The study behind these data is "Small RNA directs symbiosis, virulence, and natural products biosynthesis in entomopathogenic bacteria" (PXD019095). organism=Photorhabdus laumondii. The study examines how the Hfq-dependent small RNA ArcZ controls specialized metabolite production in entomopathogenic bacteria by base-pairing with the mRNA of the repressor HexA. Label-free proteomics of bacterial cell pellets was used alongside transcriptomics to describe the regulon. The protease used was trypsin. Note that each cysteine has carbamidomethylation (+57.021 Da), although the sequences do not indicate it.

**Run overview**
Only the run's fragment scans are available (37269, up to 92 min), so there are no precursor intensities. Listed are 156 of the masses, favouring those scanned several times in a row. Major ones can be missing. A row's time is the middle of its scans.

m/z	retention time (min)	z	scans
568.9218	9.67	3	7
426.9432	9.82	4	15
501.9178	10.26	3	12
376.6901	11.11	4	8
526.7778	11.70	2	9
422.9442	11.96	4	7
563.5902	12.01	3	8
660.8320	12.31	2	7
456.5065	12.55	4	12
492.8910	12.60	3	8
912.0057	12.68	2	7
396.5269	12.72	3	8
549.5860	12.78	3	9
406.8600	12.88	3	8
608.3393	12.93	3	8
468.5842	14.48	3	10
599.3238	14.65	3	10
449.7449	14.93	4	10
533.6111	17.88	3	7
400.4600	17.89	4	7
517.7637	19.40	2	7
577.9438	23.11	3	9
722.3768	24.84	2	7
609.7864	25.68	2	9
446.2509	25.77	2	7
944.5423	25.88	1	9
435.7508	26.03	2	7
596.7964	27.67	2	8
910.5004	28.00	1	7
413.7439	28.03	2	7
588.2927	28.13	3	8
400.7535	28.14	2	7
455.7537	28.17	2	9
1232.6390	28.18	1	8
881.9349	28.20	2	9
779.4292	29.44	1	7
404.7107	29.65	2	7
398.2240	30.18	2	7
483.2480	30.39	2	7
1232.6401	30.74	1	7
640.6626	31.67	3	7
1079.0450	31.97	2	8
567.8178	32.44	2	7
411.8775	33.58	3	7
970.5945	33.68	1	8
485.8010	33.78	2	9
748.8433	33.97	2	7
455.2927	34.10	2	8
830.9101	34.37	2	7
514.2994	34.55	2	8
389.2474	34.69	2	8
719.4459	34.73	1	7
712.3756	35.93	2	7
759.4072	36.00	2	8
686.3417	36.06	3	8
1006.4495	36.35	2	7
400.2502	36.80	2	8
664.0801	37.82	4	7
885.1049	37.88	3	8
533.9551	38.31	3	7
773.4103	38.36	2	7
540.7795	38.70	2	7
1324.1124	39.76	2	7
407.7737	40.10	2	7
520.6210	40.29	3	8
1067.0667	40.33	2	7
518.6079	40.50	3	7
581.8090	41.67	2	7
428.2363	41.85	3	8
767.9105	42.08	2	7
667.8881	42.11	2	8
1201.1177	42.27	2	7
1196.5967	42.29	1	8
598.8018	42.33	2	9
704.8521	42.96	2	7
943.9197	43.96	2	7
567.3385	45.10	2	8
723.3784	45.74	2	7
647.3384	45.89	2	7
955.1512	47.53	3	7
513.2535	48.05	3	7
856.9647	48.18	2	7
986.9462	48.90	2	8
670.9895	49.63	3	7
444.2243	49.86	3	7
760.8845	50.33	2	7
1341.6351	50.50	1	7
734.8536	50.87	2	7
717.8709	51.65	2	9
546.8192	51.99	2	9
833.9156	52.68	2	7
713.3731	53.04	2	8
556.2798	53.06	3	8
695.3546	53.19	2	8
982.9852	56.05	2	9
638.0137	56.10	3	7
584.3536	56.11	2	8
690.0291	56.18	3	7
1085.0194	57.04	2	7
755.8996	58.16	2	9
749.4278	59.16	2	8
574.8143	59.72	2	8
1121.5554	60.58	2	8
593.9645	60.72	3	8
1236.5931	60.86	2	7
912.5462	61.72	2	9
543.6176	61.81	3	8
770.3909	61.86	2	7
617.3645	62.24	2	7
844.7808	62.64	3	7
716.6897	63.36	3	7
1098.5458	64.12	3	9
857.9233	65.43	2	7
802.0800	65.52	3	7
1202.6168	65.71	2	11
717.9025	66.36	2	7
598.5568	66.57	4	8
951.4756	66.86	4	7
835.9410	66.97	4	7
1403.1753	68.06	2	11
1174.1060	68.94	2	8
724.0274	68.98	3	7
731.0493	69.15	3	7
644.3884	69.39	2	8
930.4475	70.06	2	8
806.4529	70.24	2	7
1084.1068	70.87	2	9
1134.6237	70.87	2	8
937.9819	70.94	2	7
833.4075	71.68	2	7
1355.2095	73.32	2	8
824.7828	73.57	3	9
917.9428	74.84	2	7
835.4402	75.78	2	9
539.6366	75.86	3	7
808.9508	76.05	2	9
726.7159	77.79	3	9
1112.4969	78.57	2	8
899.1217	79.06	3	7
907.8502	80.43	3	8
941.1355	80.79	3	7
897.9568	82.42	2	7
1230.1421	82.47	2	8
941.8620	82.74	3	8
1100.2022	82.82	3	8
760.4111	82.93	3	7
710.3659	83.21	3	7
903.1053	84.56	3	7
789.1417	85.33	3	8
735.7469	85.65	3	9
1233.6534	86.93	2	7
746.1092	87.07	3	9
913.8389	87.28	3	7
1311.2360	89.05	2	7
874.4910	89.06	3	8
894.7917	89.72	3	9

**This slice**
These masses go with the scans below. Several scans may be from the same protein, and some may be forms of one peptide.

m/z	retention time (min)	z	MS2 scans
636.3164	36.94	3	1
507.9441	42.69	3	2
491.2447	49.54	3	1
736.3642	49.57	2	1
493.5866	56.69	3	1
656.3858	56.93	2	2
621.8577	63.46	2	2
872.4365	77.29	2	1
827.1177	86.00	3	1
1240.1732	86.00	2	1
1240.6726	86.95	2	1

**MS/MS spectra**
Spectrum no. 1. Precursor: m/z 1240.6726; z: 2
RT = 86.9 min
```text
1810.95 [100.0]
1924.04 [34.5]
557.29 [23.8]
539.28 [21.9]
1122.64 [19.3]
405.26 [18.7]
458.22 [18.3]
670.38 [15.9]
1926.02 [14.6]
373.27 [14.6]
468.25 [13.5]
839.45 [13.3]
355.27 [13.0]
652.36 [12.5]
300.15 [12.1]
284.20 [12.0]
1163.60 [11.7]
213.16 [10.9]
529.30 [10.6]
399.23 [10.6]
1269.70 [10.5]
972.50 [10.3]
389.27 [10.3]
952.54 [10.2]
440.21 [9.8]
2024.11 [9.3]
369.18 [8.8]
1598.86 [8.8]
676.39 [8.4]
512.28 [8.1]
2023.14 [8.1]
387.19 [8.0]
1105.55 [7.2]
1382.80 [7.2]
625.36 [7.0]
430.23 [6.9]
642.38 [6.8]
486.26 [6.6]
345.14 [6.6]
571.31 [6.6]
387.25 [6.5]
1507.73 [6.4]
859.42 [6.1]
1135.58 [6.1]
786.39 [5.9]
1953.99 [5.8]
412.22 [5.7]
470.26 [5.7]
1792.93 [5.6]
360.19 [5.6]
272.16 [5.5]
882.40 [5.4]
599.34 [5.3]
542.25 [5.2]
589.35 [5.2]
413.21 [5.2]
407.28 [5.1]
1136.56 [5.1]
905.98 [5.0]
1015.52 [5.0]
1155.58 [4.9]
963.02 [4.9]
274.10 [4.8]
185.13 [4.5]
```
Likeliest peptide: ASN[Deamidated]ALVLPDSELFGLLYSTVLEK
Conf.: 90%
Labelled peaks: 185.13 int(AL), 213.16 int(LV), 274.10 b3, 284.20 int(ALV), 300.15 int(N[Deamidated]AL), 345.14 b4, 387.19 int(SN[Deamidated]AL), 399.23 int(N[Deamidated]ALV), 413.21 int(LPDS), 430.23 a5, 440.21 b5-H2O, 458.22 b5, 529.30 a6, 539.28 b6-H2O, 542.25 int(PDSEL), 557.29 b6, 589.35 y5, 642.38 a7, 652.36 b7-H2O, 670.38 b7, 676.39 y6, 839.45 y7, 905.98 y16^2, 952.54 y8, 1122.64 y10, 1269.70 y11, 1382.80 y12, 1598.86 y14, 1792.93 y16-H2O, 1810.95 y16, 1924.04 y17

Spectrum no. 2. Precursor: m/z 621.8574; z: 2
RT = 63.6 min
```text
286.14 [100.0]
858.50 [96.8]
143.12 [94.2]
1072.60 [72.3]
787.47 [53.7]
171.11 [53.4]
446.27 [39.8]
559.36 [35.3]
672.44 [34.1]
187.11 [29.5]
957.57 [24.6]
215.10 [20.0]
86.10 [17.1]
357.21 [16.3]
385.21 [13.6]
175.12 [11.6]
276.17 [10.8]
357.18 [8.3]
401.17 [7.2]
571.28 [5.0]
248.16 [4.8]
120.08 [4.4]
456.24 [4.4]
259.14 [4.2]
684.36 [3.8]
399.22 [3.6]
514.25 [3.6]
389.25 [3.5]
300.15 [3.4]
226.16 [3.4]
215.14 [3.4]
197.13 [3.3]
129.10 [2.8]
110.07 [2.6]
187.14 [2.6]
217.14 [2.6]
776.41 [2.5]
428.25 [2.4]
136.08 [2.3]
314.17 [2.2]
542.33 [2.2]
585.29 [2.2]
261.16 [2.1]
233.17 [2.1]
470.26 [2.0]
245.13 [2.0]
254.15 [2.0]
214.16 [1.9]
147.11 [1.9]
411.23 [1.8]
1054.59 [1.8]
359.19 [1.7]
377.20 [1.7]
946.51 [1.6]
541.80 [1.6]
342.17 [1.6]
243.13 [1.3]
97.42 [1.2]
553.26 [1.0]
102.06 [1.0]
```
Likeliest peptide: AVDVADILGITR
Conf.: 99%
Labelled peaks: 86.10 imm. L/I, 143.12 a2, 171.11 b2, 175.12 y1, 187.11 int(VD-CO), 187.14 int(IT-CO), 197.13 int(IT-H2O), 215.10 int(VD), 215.14 int(IT), 259.14 y2-NH3, 276.17 y2, 286.14 b3, 300.15 int(ADI), 314.17 int(VDV), 357.21 a4, 385.21 b4, 389.25 y3, 399.22 int(VADI), 401.17 int(DVAD), 428.25 a5, 446.27 y4, 456.24 b5, 542.33 y5-NH3, 553.26 b6-H2O, 559.36 y5, 571.28 b6, 672.44 y6, 684.36 b7, 787.47 y7, 858.50 y8, 957.57 y9, 1054.59 y10-H2O, 1072.60 y10

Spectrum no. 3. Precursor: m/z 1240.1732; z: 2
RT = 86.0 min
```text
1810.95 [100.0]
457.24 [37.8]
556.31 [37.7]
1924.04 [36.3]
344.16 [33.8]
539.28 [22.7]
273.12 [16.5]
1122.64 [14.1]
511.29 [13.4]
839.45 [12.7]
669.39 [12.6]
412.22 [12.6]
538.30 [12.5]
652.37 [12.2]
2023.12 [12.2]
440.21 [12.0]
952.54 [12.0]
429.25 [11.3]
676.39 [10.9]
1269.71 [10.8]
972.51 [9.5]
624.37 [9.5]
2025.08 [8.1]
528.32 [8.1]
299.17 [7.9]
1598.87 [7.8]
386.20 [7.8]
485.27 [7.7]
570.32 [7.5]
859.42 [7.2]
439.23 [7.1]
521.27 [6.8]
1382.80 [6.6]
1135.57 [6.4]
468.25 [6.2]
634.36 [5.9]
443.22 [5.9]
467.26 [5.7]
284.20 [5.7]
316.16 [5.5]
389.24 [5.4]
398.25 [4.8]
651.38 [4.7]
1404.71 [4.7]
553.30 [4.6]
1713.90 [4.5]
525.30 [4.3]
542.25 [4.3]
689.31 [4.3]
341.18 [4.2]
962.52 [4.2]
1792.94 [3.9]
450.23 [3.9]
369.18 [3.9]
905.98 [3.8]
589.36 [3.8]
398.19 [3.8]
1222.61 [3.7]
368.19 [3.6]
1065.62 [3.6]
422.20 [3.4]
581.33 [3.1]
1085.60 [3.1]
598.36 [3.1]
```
Compared with scan 1, this peptide measures about 1.00 Da lighter. Shared peaks include that scan's y8, y10, y11, y12, y14, y16, y16^2 and y17.
Likeliest peptide: ASNALVLPDSELFGLLYSTVLEK
Conf.: 99%
Labelled peaks: 273.12 b3, 284.20 int(ALV), 299.17 int(NAL), 316.16 a4, 344.16 b4, 386.20 int(SNAL), 389.24 y3, 429.25 a5, 439.23 b5-H2O, 440.21 b5-NH3, 457.24 b5, 528.32 a6, 538.30 b6-H2O, 539.28 b6-NH3, 542.25 int(PDSEL), 556.31 b6, 589.36 y5, 651.38 b7-H2O, 652.37 b7-NH3, 669.39 b7, 676.39 y6, 689.31 int(PDSELF), 839.45 y7, 905.98 y16^2, 952.54 y8, 962.52 y17^2, 1065.62 y9, 1122.64 y10, 1269.71 y11, 1382.80 y12, 1598.87 y14, 1713.90 y15, 1792.94 y16-H2O, 1810.95 y16, 1924.04 y17

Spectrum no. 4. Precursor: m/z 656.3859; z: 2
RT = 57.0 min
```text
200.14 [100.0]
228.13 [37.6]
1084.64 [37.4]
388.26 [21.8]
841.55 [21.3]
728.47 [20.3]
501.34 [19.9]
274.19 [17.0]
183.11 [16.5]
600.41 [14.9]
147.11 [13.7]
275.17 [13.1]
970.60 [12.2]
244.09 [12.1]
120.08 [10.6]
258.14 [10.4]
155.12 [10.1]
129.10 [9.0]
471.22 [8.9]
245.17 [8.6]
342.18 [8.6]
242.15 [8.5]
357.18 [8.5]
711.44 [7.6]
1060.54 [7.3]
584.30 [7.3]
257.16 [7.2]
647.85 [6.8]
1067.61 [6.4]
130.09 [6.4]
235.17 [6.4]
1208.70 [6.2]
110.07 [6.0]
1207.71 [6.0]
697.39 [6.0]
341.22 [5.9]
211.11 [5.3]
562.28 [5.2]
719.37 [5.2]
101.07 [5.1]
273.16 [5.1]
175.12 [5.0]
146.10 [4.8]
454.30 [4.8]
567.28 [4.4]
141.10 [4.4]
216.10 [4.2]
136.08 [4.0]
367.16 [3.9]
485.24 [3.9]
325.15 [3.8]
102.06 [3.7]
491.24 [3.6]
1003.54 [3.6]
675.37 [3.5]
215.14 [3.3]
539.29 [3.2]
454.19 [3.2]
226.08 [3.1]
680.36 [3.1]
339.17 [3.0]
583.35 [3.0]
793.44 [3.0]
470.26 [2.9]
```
Likeliest peptide: NLNELQVLLQK
Conf.: 99%
Labelled peaks: 101.07 imm. Q, 102.06 imm. E, 129.10 y1-H2O, 130.09 y1-NH3, 147.11 y1, 200.14 a2, 211.11 b2-NH3, 216.10 int(NE-CO), 226.08 int(NE-H2O), 228.13 b2, 242.15 int(LQ), 244.09 int(NE), 257.16 y2-H2O, 258.14 y2-NH3, 275.17 y2, 325.15 b3-NH3, 339.17 int(LNE-H2O), 341.22 int(LQV), 342.18 b3, 357.18 int(LNE), 388.26 y3, 454.19 b4-NH3, 454.30 int(LQVL), 470.26 int(LNEL), 471.22 b4, 485.24 int(NELQ), 501.34 y4, 567.28 b5-NH3, 584.30 b5, 600.41 y5, 711.44 y6-NH3, 728.47 y6, 841.55 y7, 970.60 y8, 1067.61 y9-NH3, 1084.64 y9

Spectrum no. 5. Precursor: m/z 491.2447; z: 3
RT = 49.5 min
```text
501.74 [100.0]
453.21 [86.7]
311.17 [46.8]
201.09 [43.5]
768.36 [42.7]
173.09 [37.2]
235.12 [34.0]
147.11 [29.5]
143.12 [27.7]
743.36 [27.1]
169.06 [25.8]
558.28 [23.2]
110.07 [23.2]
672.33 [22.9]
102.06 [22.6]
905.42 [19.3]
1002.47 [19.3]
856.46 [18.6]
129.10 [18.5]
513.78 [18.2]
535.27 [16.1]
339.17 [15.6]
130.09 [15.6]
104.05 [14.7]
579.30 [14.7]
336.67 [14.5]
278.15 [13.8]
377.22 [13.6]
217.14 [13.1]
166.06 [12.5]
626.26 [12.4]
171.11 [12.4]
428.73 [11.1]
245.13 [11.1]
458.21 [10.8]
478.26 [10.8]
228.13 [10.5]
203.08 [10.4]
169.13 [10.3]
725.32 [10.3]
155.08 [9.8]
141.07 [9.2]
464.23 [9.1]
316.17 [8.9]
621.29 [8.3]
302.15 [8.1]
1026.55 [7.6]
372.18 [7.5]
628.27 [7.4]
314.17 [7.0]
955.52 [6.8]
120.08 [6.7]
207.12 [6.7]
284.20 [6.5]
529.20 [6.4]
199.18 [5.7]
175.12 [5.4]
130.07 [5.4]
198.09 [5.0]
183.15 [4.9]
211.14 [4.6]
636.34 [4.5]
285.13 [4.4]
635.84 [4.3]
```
Likeliest peptide: EGGLLPHFEDVMK
Conf.: 90%
Labelled peaks: 102.06 a1, 104.05 imm. M, 110.07 imm. H, 120.08 imm. F, 129.10 y1-H2O, 130.09 y1-NH3, 143.12 int(GL-CO), 147.11 y1, 169.06 b2-H2O, 171.11 int(GL), 183.15 int(LP-CO), 207.12 int(PH-CO), 211.14 int(LP), 228.13 int(GGL), 235.12 int(PH), 278.15 y2, 284.20 int(GLL), 285.13 int(HF), 339.17 b4-H2O, 377.22 y3, 453.21 y7^2, 501.74 y8^2, 529.20 int(HFED), 558.28 y9^2, 621.29 y5, 626.26 int(PHFED), 725.32 int(PHFEDV), 768.36 y6, 905.42 y7, 1002.47 y8
Looks chimeric with: AELMAVLAHAGMTR/3 at m/z 490.92, with 175.12 y1, 201.09 b2, 314.17 b3, 464.23 y4, 535.27 y5, 672.33 y6, 743.36 y7, 856.46 y8, 955.52 y9, 1026.55 y10

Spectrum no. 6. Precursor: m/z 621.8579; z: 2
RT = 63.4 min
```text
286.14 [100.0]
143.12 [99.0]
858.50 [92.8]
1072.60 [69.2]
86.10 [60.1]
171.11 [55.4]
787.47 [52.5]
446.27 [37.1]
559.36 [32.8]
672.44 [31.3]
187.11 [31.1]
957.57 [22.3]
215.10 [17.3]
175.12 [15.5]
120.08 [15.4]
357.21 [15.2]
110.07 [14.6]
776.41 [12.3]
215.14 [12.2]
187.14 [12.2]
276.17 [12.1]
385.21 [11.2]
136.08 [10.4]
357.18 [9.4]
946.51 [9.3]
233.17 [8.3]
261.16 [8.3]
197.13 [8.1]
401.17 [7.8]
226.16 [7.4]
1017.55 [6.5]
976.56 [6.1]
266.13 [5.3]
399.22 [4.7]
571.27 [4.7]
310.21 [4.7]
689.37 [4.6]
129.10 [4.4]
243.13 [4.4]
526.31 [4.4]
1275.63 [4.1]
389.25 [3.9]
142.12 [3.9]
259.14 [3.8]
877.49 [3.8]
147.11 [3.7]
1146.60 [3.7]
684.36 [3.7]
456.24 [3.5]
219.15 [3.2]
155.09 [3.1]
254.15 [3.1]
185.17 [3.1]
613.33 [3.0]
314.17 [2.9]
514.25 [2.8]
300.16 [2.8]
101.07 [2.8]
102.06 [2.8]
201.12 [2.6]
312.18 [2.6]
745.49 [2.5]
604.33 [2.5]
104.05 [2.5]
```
The same precursor as scan 2 and at about the same time. Recurring here: that scan's y3, y4, y5, y6, y7, y8, y9 and y10.
Likeliest peptide: AVDVADILGITR
Conf.: 99%
Labelled peaks: 86.10 imm. L/I, 143.12 a2, 171.11 b2, 175.12 y1, 187.11 int(VD-CO), 187.14 int(IT-CO), 197.13 int(IT-H2O), 215.10 int(VD), 215.14 int(IT), 259.14 y2-NH3, 276.17 y2, 286.14 b3, 300.16 int(ADI), 314.17 int(VDV), 357.21 a4, 385.21 b4, 389.25 y3, 399.22 int(VADI), 401.17 int(DVAD), 446.27 y4, 456.24 b5, 559.36 y5, 571.27 b6, 672.44 y6, 684.36 b7, 787.47 y7, 858.50 y8, 957.57 y9, 1072.60 y10

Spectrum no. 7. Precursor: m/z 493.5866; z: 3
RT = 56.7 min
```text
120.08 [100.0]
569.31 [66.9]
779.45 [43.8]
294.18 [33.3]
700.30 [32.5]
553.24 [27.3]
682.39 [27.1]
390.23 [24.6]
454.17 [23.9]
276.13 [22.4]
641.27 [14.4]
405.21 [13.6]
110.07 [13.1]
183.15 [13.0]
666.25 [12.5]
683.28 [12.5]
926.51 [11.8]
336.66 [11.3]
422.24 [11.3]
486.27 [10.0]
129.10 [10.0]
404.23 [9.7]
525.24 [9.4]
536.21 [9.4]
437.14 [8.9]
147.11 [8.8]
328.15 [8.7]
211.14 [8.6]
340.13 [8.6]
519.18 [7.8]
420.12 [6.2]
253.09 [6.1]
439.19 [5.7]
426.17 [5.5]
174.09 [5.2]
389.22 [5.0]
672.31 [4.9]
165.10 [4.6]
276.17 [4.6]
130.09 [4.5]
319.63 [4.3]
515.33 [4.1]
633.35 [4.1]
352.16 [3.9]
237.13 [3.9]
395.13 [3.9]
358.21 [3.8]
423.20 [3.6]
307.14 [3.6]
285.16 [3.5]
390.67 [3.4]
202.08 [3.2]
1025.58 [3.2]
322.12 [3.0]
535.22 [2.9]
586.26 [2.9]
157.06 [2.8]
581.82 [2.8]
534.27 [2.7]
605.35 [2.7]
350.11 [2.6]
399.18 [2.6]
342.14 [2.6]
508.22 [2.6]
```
Likeliest peptide: NSDHVFPLFQFK
Conf.: 99%
Labelled peaks: 110.07 imm. H, 120.08 imm. F, 129.10 y1-H2O, 130.09 y1-NH3, 147.11 y1, 174.09 a2, 183.15 int(PL-CO), 202.08 b2, 211.14 int(PL), 237.13 int(HV), 253.09 int(DH), 276.13 int(FQ), 276.17 y2-H2O, 285.16 y4^2, 294.18 y2, 322.12 int(SDH-H2O), 340.13 int(SDH), 342.14 b6-NH3^2, 352.16 int(DHV), 358.21 int(FPL), 389.22 int(LFQ), 390.23 y6^2, 390.67 b7-NH3^2, 399.18 b7^2, 404.23 y3-H2O, 405.21 y3-NH3, 422.24 y3, 423.20 int(FQF), 426.17 a4, 437.14 b4-NH3, 439.19 int(SDHV), 454.17 b4, 486.27 int(PLFQ), 525.24 a5, 536.21 b5-NH3, 553.24 b5, 569.31 y4, 581.82 y9^2, 633.35 int(PLFQF), 672.31 a6, 682.39 y5, 683.28 b6-NH3, 700.30 b6, 779.45 y6, 926.51 y7, 1025.58 y8

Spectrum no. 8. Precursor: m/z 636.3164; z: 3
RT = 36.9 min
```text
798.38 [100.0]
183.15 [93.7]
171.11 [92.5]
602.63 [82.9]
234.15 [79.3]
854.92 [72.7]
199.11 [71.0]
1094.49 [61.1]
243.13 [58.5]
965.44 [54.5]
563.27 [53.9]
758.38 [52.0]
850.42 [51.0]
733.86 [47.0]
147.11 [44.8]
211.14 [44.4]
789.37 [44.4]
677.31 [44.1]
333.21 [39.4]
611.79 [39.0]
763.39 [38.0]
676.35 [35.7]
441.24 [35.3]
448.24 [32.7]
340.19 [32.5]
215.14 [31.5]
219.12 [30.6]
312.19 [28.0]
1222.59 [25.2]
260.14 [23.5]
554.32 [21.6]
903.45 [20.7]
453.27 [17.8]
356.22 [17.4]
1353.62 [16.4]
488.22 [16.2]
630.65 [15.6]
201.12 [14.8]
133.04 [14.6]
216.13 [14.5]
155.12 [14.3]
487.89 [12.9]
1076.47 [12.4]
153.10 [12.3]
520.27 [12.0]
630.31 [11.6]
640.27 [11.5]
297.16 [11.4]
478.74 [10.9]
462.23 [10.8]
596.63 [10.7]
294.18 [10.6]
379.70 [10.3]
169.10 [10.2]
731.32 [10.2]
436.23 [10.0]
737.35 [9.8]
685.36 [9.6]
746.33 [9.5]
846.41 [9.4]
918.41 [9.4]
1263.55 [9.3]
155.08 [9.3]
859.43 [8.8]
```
Likeliest peptide: TPIEIMKEDSSIDDVSK
Conf.: 99%
Labelled peaks: 147.11 y1, 171.11 a2, 183.15 int(PI-CO), 199.11 b2, 201.12 int(SI), 211.14 int(PI), 215.14 int(IE-CO), 216.13 y2-H2O, 234.15 y2, 243.13 int(IE), 260.14 int(MK), 294.18 b3-H2O, 312.19 b3, 333.21 y3, 340.19 int(PIE), 356.22 int(IEI), 441.24 b4, 448.24 y4, 453.27 int(PIEI), 554.32 b5, 563.27 y5, 602.63 y16^3, 611.79 y11^2, 630.31 precursor-H2O^3, 630.65 precursor-NH3^3, 676.35 y6, 677.31 y12^2, 685.36 b6, 733.86 y13^2, 763.39 y7, 789.37 y14-H2O^2, 798.38 y14^2, 846.41 y15-NH3^2, 850.42 y8, 854.92 y15^2, 903.45 y16^2, 965.44 y9, 1076.47 y10-H2O, 1094.49 y10, 1222.59 y11, 1353.62 y12

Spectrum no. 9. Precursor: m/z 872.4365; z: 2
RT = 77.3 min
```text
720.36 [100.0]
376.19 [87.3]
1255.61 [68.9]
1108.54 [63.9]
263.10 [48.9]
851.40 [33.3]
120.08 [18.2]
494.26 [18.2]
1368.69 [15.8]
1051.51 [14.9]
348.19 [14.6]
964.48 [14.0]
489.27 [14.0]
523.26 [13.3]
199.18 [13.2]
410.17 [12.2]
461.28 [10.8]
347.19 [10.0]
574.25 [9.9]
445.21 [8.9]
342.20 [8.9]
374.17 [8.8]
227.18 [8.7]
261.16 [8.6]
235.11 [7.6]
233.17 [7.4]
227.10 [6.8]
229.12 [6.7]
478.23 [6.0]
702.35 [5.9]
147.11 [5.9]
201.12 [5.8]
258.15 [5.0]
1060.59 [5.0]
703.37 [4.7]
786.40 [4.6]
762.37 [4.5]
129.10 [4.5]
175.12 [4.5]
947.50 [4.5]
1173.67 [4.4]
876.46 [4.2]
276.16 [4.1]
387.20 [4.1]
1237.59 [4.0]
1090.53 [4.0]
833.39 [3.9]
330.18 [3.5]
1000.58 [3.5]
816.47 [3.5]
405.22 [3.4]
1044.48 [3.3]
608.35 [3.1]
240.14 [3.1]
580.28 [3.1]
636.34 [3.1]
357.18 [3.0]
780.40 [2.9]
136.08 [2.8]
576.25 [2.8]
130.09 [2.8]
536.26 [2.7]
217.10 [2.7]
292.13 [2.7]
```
Likeliest peptide: FDIIFGSLMPEFAEK
Conf.: 99%
Labelled peaks: 120.08 imm. F, 129.10 y1-H2O, 130.09 y1-NH3, 147.11 y1, 199.18 int(II-CO), 201.12 int(SL), 227.10 int(PE), 227.18 int(II), 229.12 int(DI), 233.17 int(IF-CO), 235.11 a2, 258.15 y2-H2O, 261.16 int(IF), 263.10 b2, 276.16 y2, 292.13 int(FGS), 342.20 int(DII), 347.19 y3, 348.19 a3, 374.17 int(PEF), 376.19 b3, 405.22 int(IFGS), 445.21 int(PEFA), 461.28 a4, 489.27 b4, 494.26 y4, 574.25 int(PEFAE), 608.35 a5, 636.34 b5, 702.35 y6-H2O, 720.36 y6, 780.40 b7, 833.39 y7-H2O, 851.40 y7, 964.48 y8, 1051.51 y9, 1090.53 y10-H2O, 1108.54 y10, 1237.59 y11-H2O, 1255.61 y11, 1368.69 y12

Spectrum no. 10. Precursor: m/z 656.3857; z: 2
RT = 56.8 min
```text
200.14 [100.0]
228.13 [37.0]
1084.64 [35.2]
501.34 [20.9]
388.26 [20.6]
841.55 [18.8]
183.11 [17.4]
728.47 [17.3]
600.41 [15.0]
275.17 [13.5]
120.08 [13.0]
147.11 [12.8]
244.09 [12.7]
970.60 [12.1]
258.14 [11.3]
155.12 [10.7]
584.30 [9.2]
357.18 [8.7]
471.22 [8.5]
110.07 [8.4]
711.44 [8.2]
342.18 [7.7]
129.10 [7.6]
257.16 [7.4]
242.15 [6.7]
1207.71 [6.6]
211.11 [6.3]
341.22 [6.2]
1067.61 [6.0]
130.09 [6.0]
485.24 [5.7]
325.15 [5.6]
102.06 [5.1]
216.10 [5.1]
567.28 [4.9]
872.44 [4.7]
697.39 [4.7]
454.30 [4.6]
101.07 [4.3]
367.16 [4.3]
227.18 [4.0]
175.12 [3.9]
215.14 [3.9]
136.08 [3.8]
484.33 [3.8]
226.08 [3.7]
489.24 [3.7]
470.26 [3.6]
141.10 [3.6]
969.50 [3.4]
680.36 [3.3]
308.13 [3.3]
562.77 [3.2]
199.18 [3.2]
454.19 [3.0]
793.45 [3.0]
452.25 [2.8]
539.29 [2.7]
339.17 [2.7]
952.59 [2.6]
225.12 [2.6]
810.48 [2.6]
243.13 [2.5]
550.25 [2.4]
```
The same precursor as scan 4 and at about the same time. Shared peaks include that scan's y2, y3, y4, y5, y6, y7, y8 and y9.
Likeliest peptide: NLNELQVLLQK
Conf.: 99%
Labelled peaks: 101.07 imm. Q, 102.06 imm. E, 129.10 y1-H2O, 130.09 y1-NH3, 147.11 y1, 199.18 int(LL-CO), 200.14 a2, 211.11 b2-NH3, 215.14 int(EL-CO), 216.10 int(NE-CO), 225.12 int(EL-H2O), 226.08 int(NE-H2O), 227.18 int(LL), 228.13 b2, 242.15 int(LQ), 243.13 int(EL), 244.09 int(NE), 257.16 y2-H2O, 258.14 y2-NH3, 275.17 y2, 325.15 b3-NH3, 339.17 int(LNE-H2O), 341.22 int(LQV), 342.18 b3, 357.18 int(LNE), 388.26 y3, 454.19 b4-NH3, 454.30 int(LQVL), 470.26 int(LNEL), 471.22 b4, 485.24 int(NELQ), 501.34 y4, 567.28 b5-NH3, 584.30 b5, 600.41 y5, 711.44 y6-NH3, 728.47 y6, 841.55 y7, 952.59 y8-H2O, 970.60 y8, 1067.61 y9-NH3, 1084.64 y9

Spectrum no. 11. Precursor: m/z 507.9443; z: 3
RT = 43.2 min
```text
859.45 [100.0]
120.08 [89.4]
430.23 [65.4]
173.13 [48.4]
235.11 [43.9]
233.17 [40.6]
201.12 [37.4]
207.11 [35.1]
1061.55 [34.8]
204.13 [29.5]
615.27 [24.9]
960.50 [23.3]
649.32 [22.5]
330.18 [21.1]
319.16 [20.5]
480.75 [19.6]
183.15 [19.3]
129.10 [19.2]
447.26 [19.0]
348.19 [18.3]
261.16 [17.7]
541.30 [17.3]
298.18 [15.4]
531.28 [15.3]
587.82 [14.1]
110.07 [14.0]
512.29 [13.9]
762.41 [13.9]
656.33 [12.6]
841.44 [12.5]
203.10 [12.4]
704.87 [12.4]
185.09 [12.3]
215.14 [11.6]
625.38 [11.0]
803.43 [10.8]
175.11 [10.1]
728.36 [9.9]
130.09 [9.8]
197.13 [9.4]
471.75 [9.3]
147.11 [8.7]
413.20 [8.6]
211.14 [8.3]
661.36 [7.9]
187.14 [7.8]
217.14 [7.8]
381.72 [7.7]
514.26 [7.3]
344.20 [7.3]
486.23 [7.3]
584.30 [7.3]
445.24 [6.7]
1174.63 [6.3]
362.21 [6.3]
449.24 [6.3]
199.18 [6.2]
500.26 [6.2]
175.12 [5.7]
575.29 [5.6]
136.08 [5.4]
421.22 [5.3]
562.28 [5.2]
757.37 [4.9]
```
Likeliest peptide: ISFLTTPLSDKN[Deamidated]GK
Conf.: 99%
Labelled peaks: 120.08 imm. F, 129.10 y1-H2O, 130.09 y1-NH3, 147.11 y1, 173.13 a2, 175.11 int(TT-CO), 183.15 int(PL-CO), 185.09 int(TT-H2O), 187.14 int(LT-CO), 197.13 int(LT-H2O), 201.12 b2, 203.10 int(TT), 204.13 y2, 207.11 int(SF-CO), 211.14 int(PL), 215.14 int(LT), 233.17 int(FL-CO), 235.11 int(SF), 261.16 int(FL), 298.18 int(PLS), 319.16 y3, 330.18 b3-H2O, 344.20 int(FLT-H2O), 348.19 b3, 362.21 int(FLT), 413.20 int(PLSD), 421.22 y8-H2O^2, 430.23 y8^2, 447.26 y4, 449.24 int(SFLT), 471.75 y9-H2O^2, 480.75 y9^2, 531.28 y10^2, 541.30 int(PLSDK), 562.28 y5, 587.82 y11^2, 649.32 y6, 656.33 int(PLSDKN[Deamidated]), 661.36 y12^2, 704.87 y13^2, 841.44 y8-H2O, 859.45 y8, 960.50 y9, 1061.55 y10, 1174.63 y11

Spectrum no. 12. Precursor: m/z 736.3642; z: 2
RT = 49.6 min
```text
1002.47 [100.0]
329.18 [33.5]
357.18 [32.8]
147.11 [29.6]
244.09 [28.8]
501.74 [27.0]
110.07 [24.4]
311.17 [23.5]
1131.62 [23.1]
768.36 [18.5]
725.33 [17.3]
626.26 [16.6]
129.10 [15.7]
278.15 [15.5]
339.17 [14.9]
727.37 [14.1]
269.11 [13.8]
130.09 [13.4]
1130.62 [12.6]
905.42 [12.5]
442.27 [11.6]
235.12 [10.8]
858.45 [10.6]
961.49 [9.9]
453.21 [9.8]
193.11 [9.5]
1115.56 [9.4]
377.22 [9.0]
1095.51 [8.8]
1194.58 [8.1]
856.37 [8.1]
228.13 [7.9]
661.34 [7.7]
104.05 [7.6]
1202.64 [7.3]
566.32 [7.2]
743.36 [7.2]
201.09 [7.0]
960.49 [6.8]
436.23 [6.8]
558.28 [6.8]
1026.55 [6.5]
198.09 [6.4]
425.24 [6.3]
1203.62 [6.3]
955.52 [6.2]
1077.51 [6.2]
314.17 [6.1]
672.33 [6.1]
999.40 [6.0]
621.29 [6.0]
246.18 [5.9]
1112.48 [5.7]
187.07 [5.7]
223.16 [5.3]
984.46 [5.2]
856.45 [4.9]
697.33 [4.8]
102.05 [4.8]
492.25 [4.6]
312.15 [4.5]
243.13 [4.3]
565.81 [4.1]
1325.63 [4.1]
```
The same neutral mass as scan 5, in a different charge state and at about the same time. Shared peaks include that scan's y3, y5, y6, y7, y7^2, y8, y8^2 and y9^2.
Likeliest peptide: EGGLLPHFEDVMK
Conf.: 99%
Labelled peaks: 102.05 a1, 104.05 imm. M, 110.07 imm. H, 129.10 y1-H2O, 130.09 y1-NH3, 147.11 y1, 187.07 b2, 228.13 int(GGL), 235.12 int(PH), 244.09 b3, 278.15 y2, 329.18 a4, 339.17 b4-H2O, 357.18 b4, 377.22 y3, 453.21 y7^2, 492.25 y4, 501.74 y8^2, 558.28 y9^2, 621.29 y5, 626.26 int(PHFED), 725.33 int(PHFEDV), 727.37 precursor-H2O^2, 768.36 y6, 905.42 y7, 984.46 y8-H2O, 1002.47 y8, 1077.51 b10-H2O, 1095.51 b10, 1115.56 y9, 1194.58 b11, 1325.63 b12

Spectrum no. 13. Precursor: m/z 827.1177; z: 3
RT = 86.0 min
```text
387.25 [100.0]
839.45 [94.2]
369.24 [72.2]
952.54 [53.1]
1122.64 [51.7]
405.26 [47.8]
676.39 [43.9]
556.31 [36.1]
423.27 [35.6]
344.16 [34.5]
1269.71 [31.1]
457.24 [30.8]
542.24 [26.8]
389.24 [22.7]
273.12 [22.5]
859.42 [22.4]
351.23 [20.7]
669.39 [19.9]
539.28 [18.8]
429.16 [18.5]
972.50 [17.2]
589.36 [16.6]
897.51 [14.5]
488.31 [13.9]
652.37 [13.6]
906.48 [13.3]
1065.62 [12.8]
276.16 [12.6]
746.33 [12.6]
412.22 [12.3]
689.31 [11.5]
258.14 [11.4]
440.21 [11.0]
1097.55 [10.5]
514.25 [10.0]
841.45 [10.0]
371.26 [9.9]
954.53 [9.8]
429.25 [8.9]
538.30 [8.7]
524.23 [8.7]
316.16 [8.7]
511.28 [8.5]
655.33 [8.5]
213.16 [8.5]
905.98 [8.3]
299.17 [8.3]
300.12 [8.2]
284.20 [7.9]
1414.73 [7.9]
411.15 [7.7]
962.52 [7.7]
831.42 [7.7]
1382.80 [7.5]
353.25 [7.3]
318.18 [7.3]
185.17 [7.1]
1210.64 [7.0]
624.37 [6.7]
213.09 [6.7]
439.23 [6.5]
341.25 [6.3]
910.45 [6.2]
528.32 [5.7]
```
Same neutral mass as scan 3, at another charge and at about the same time. Recurring here: scan 3's y7, y8, y9, y10, y11, y12, y16^2 and y17^2.
Likeliest peptide: ASNALVLPDSELFGLLYSTVLEK
Conf.: 99%
Labelled peaks: 185.17 int(LV-CO), 213.09 int(PD), 213.16 int(LV), 258.14 y2-H2O, 273.12 b3, 276.16 y2, 284.20 int(ALV), 299.17 int(NAL), 300.12 int(PDS), 316.16 a4, 318.18 int(LFG), 344.16 b4, 389.24 y3, 429.16 int(PDSE), 429.25 a5, 439.23 b5-H2O, 440.21 b5-NH3, 457.24 b5, 488.31 y4, 528.32 a6, 538.30 b6-H2O, 539.28 b6-NH3, 542.24 int(PDSEL), 556.31 b6, 589.36 y5, 652.37 b7-NH3, 669.39 b7, 676.39 y6, 689.31 int(PDSELF), 839.45 y7, 905.98 y16^2, 906.48 y16^2 M+1, 952.54 y8, 962.52 y17^2, 1065.62 y9, 1097.55 b11, 1122.64 y10, 1210.64 b12, 1269.71 y11, 1382.80 y12, 1414.73 b14

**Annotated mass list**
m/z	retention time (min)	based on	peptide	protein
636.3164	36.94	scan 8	TPIEIMKEDSSIDDVSK	DNA-binding protein (A0A6L9JGT2)
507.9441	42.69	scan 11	ISFLTTPLSDKN[Deamidated]GK	DNA-binding protein (A0A6L9JGT2)
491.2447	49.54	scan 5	EGGLLPHFEDVMK	DNA-binding protein (A0A6L9JGT2)
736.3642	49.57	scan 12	EGGLLPHFEDVMK	DNA-binding protein (A0A6L9JGT2)
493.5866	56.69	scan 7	NSDHVFPLFQFK	DNA-binding protein (A0A6L9JGT2)
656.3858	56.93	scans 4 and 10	NLNELQVLLQK	DNA-binding protein (A0A6L9JGT2)
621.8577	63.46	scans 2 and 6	AVDVADILGITR	DNA-binding protein (A0A6L9JGT2)
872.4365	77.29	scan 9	FDIIFGSLMPEFAEK	DNA-binding protein (A0A6L9JGT2)
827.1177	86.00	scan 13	ASNALVLPDSELFGLLYSTVLEK	DNA-binding protein (A0A6L9JGT2)
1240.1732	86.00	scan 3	ASNALVLPDSELFGLLYSTVLEK	DNA-binding protein (A0A6L9JGT2)
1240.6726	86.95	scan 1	ASN[Deamidated]ALVLPDSELFGLLYSTVLEK	DNA-binding protein (A0A6L9JGT2)

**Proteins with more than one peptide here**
- Scans 1, 2, 3, 4, 5, 6, 7, 8, 9, 10, 11, 12 and 13: 8 peptides of DNA-binding protein (GPY51_05410, A0A6L9JGT2). These scans cover residues 9-19, 21-35, 38-60, 95-106, 124-148, 160-173 and 176-192 of its 206 residues.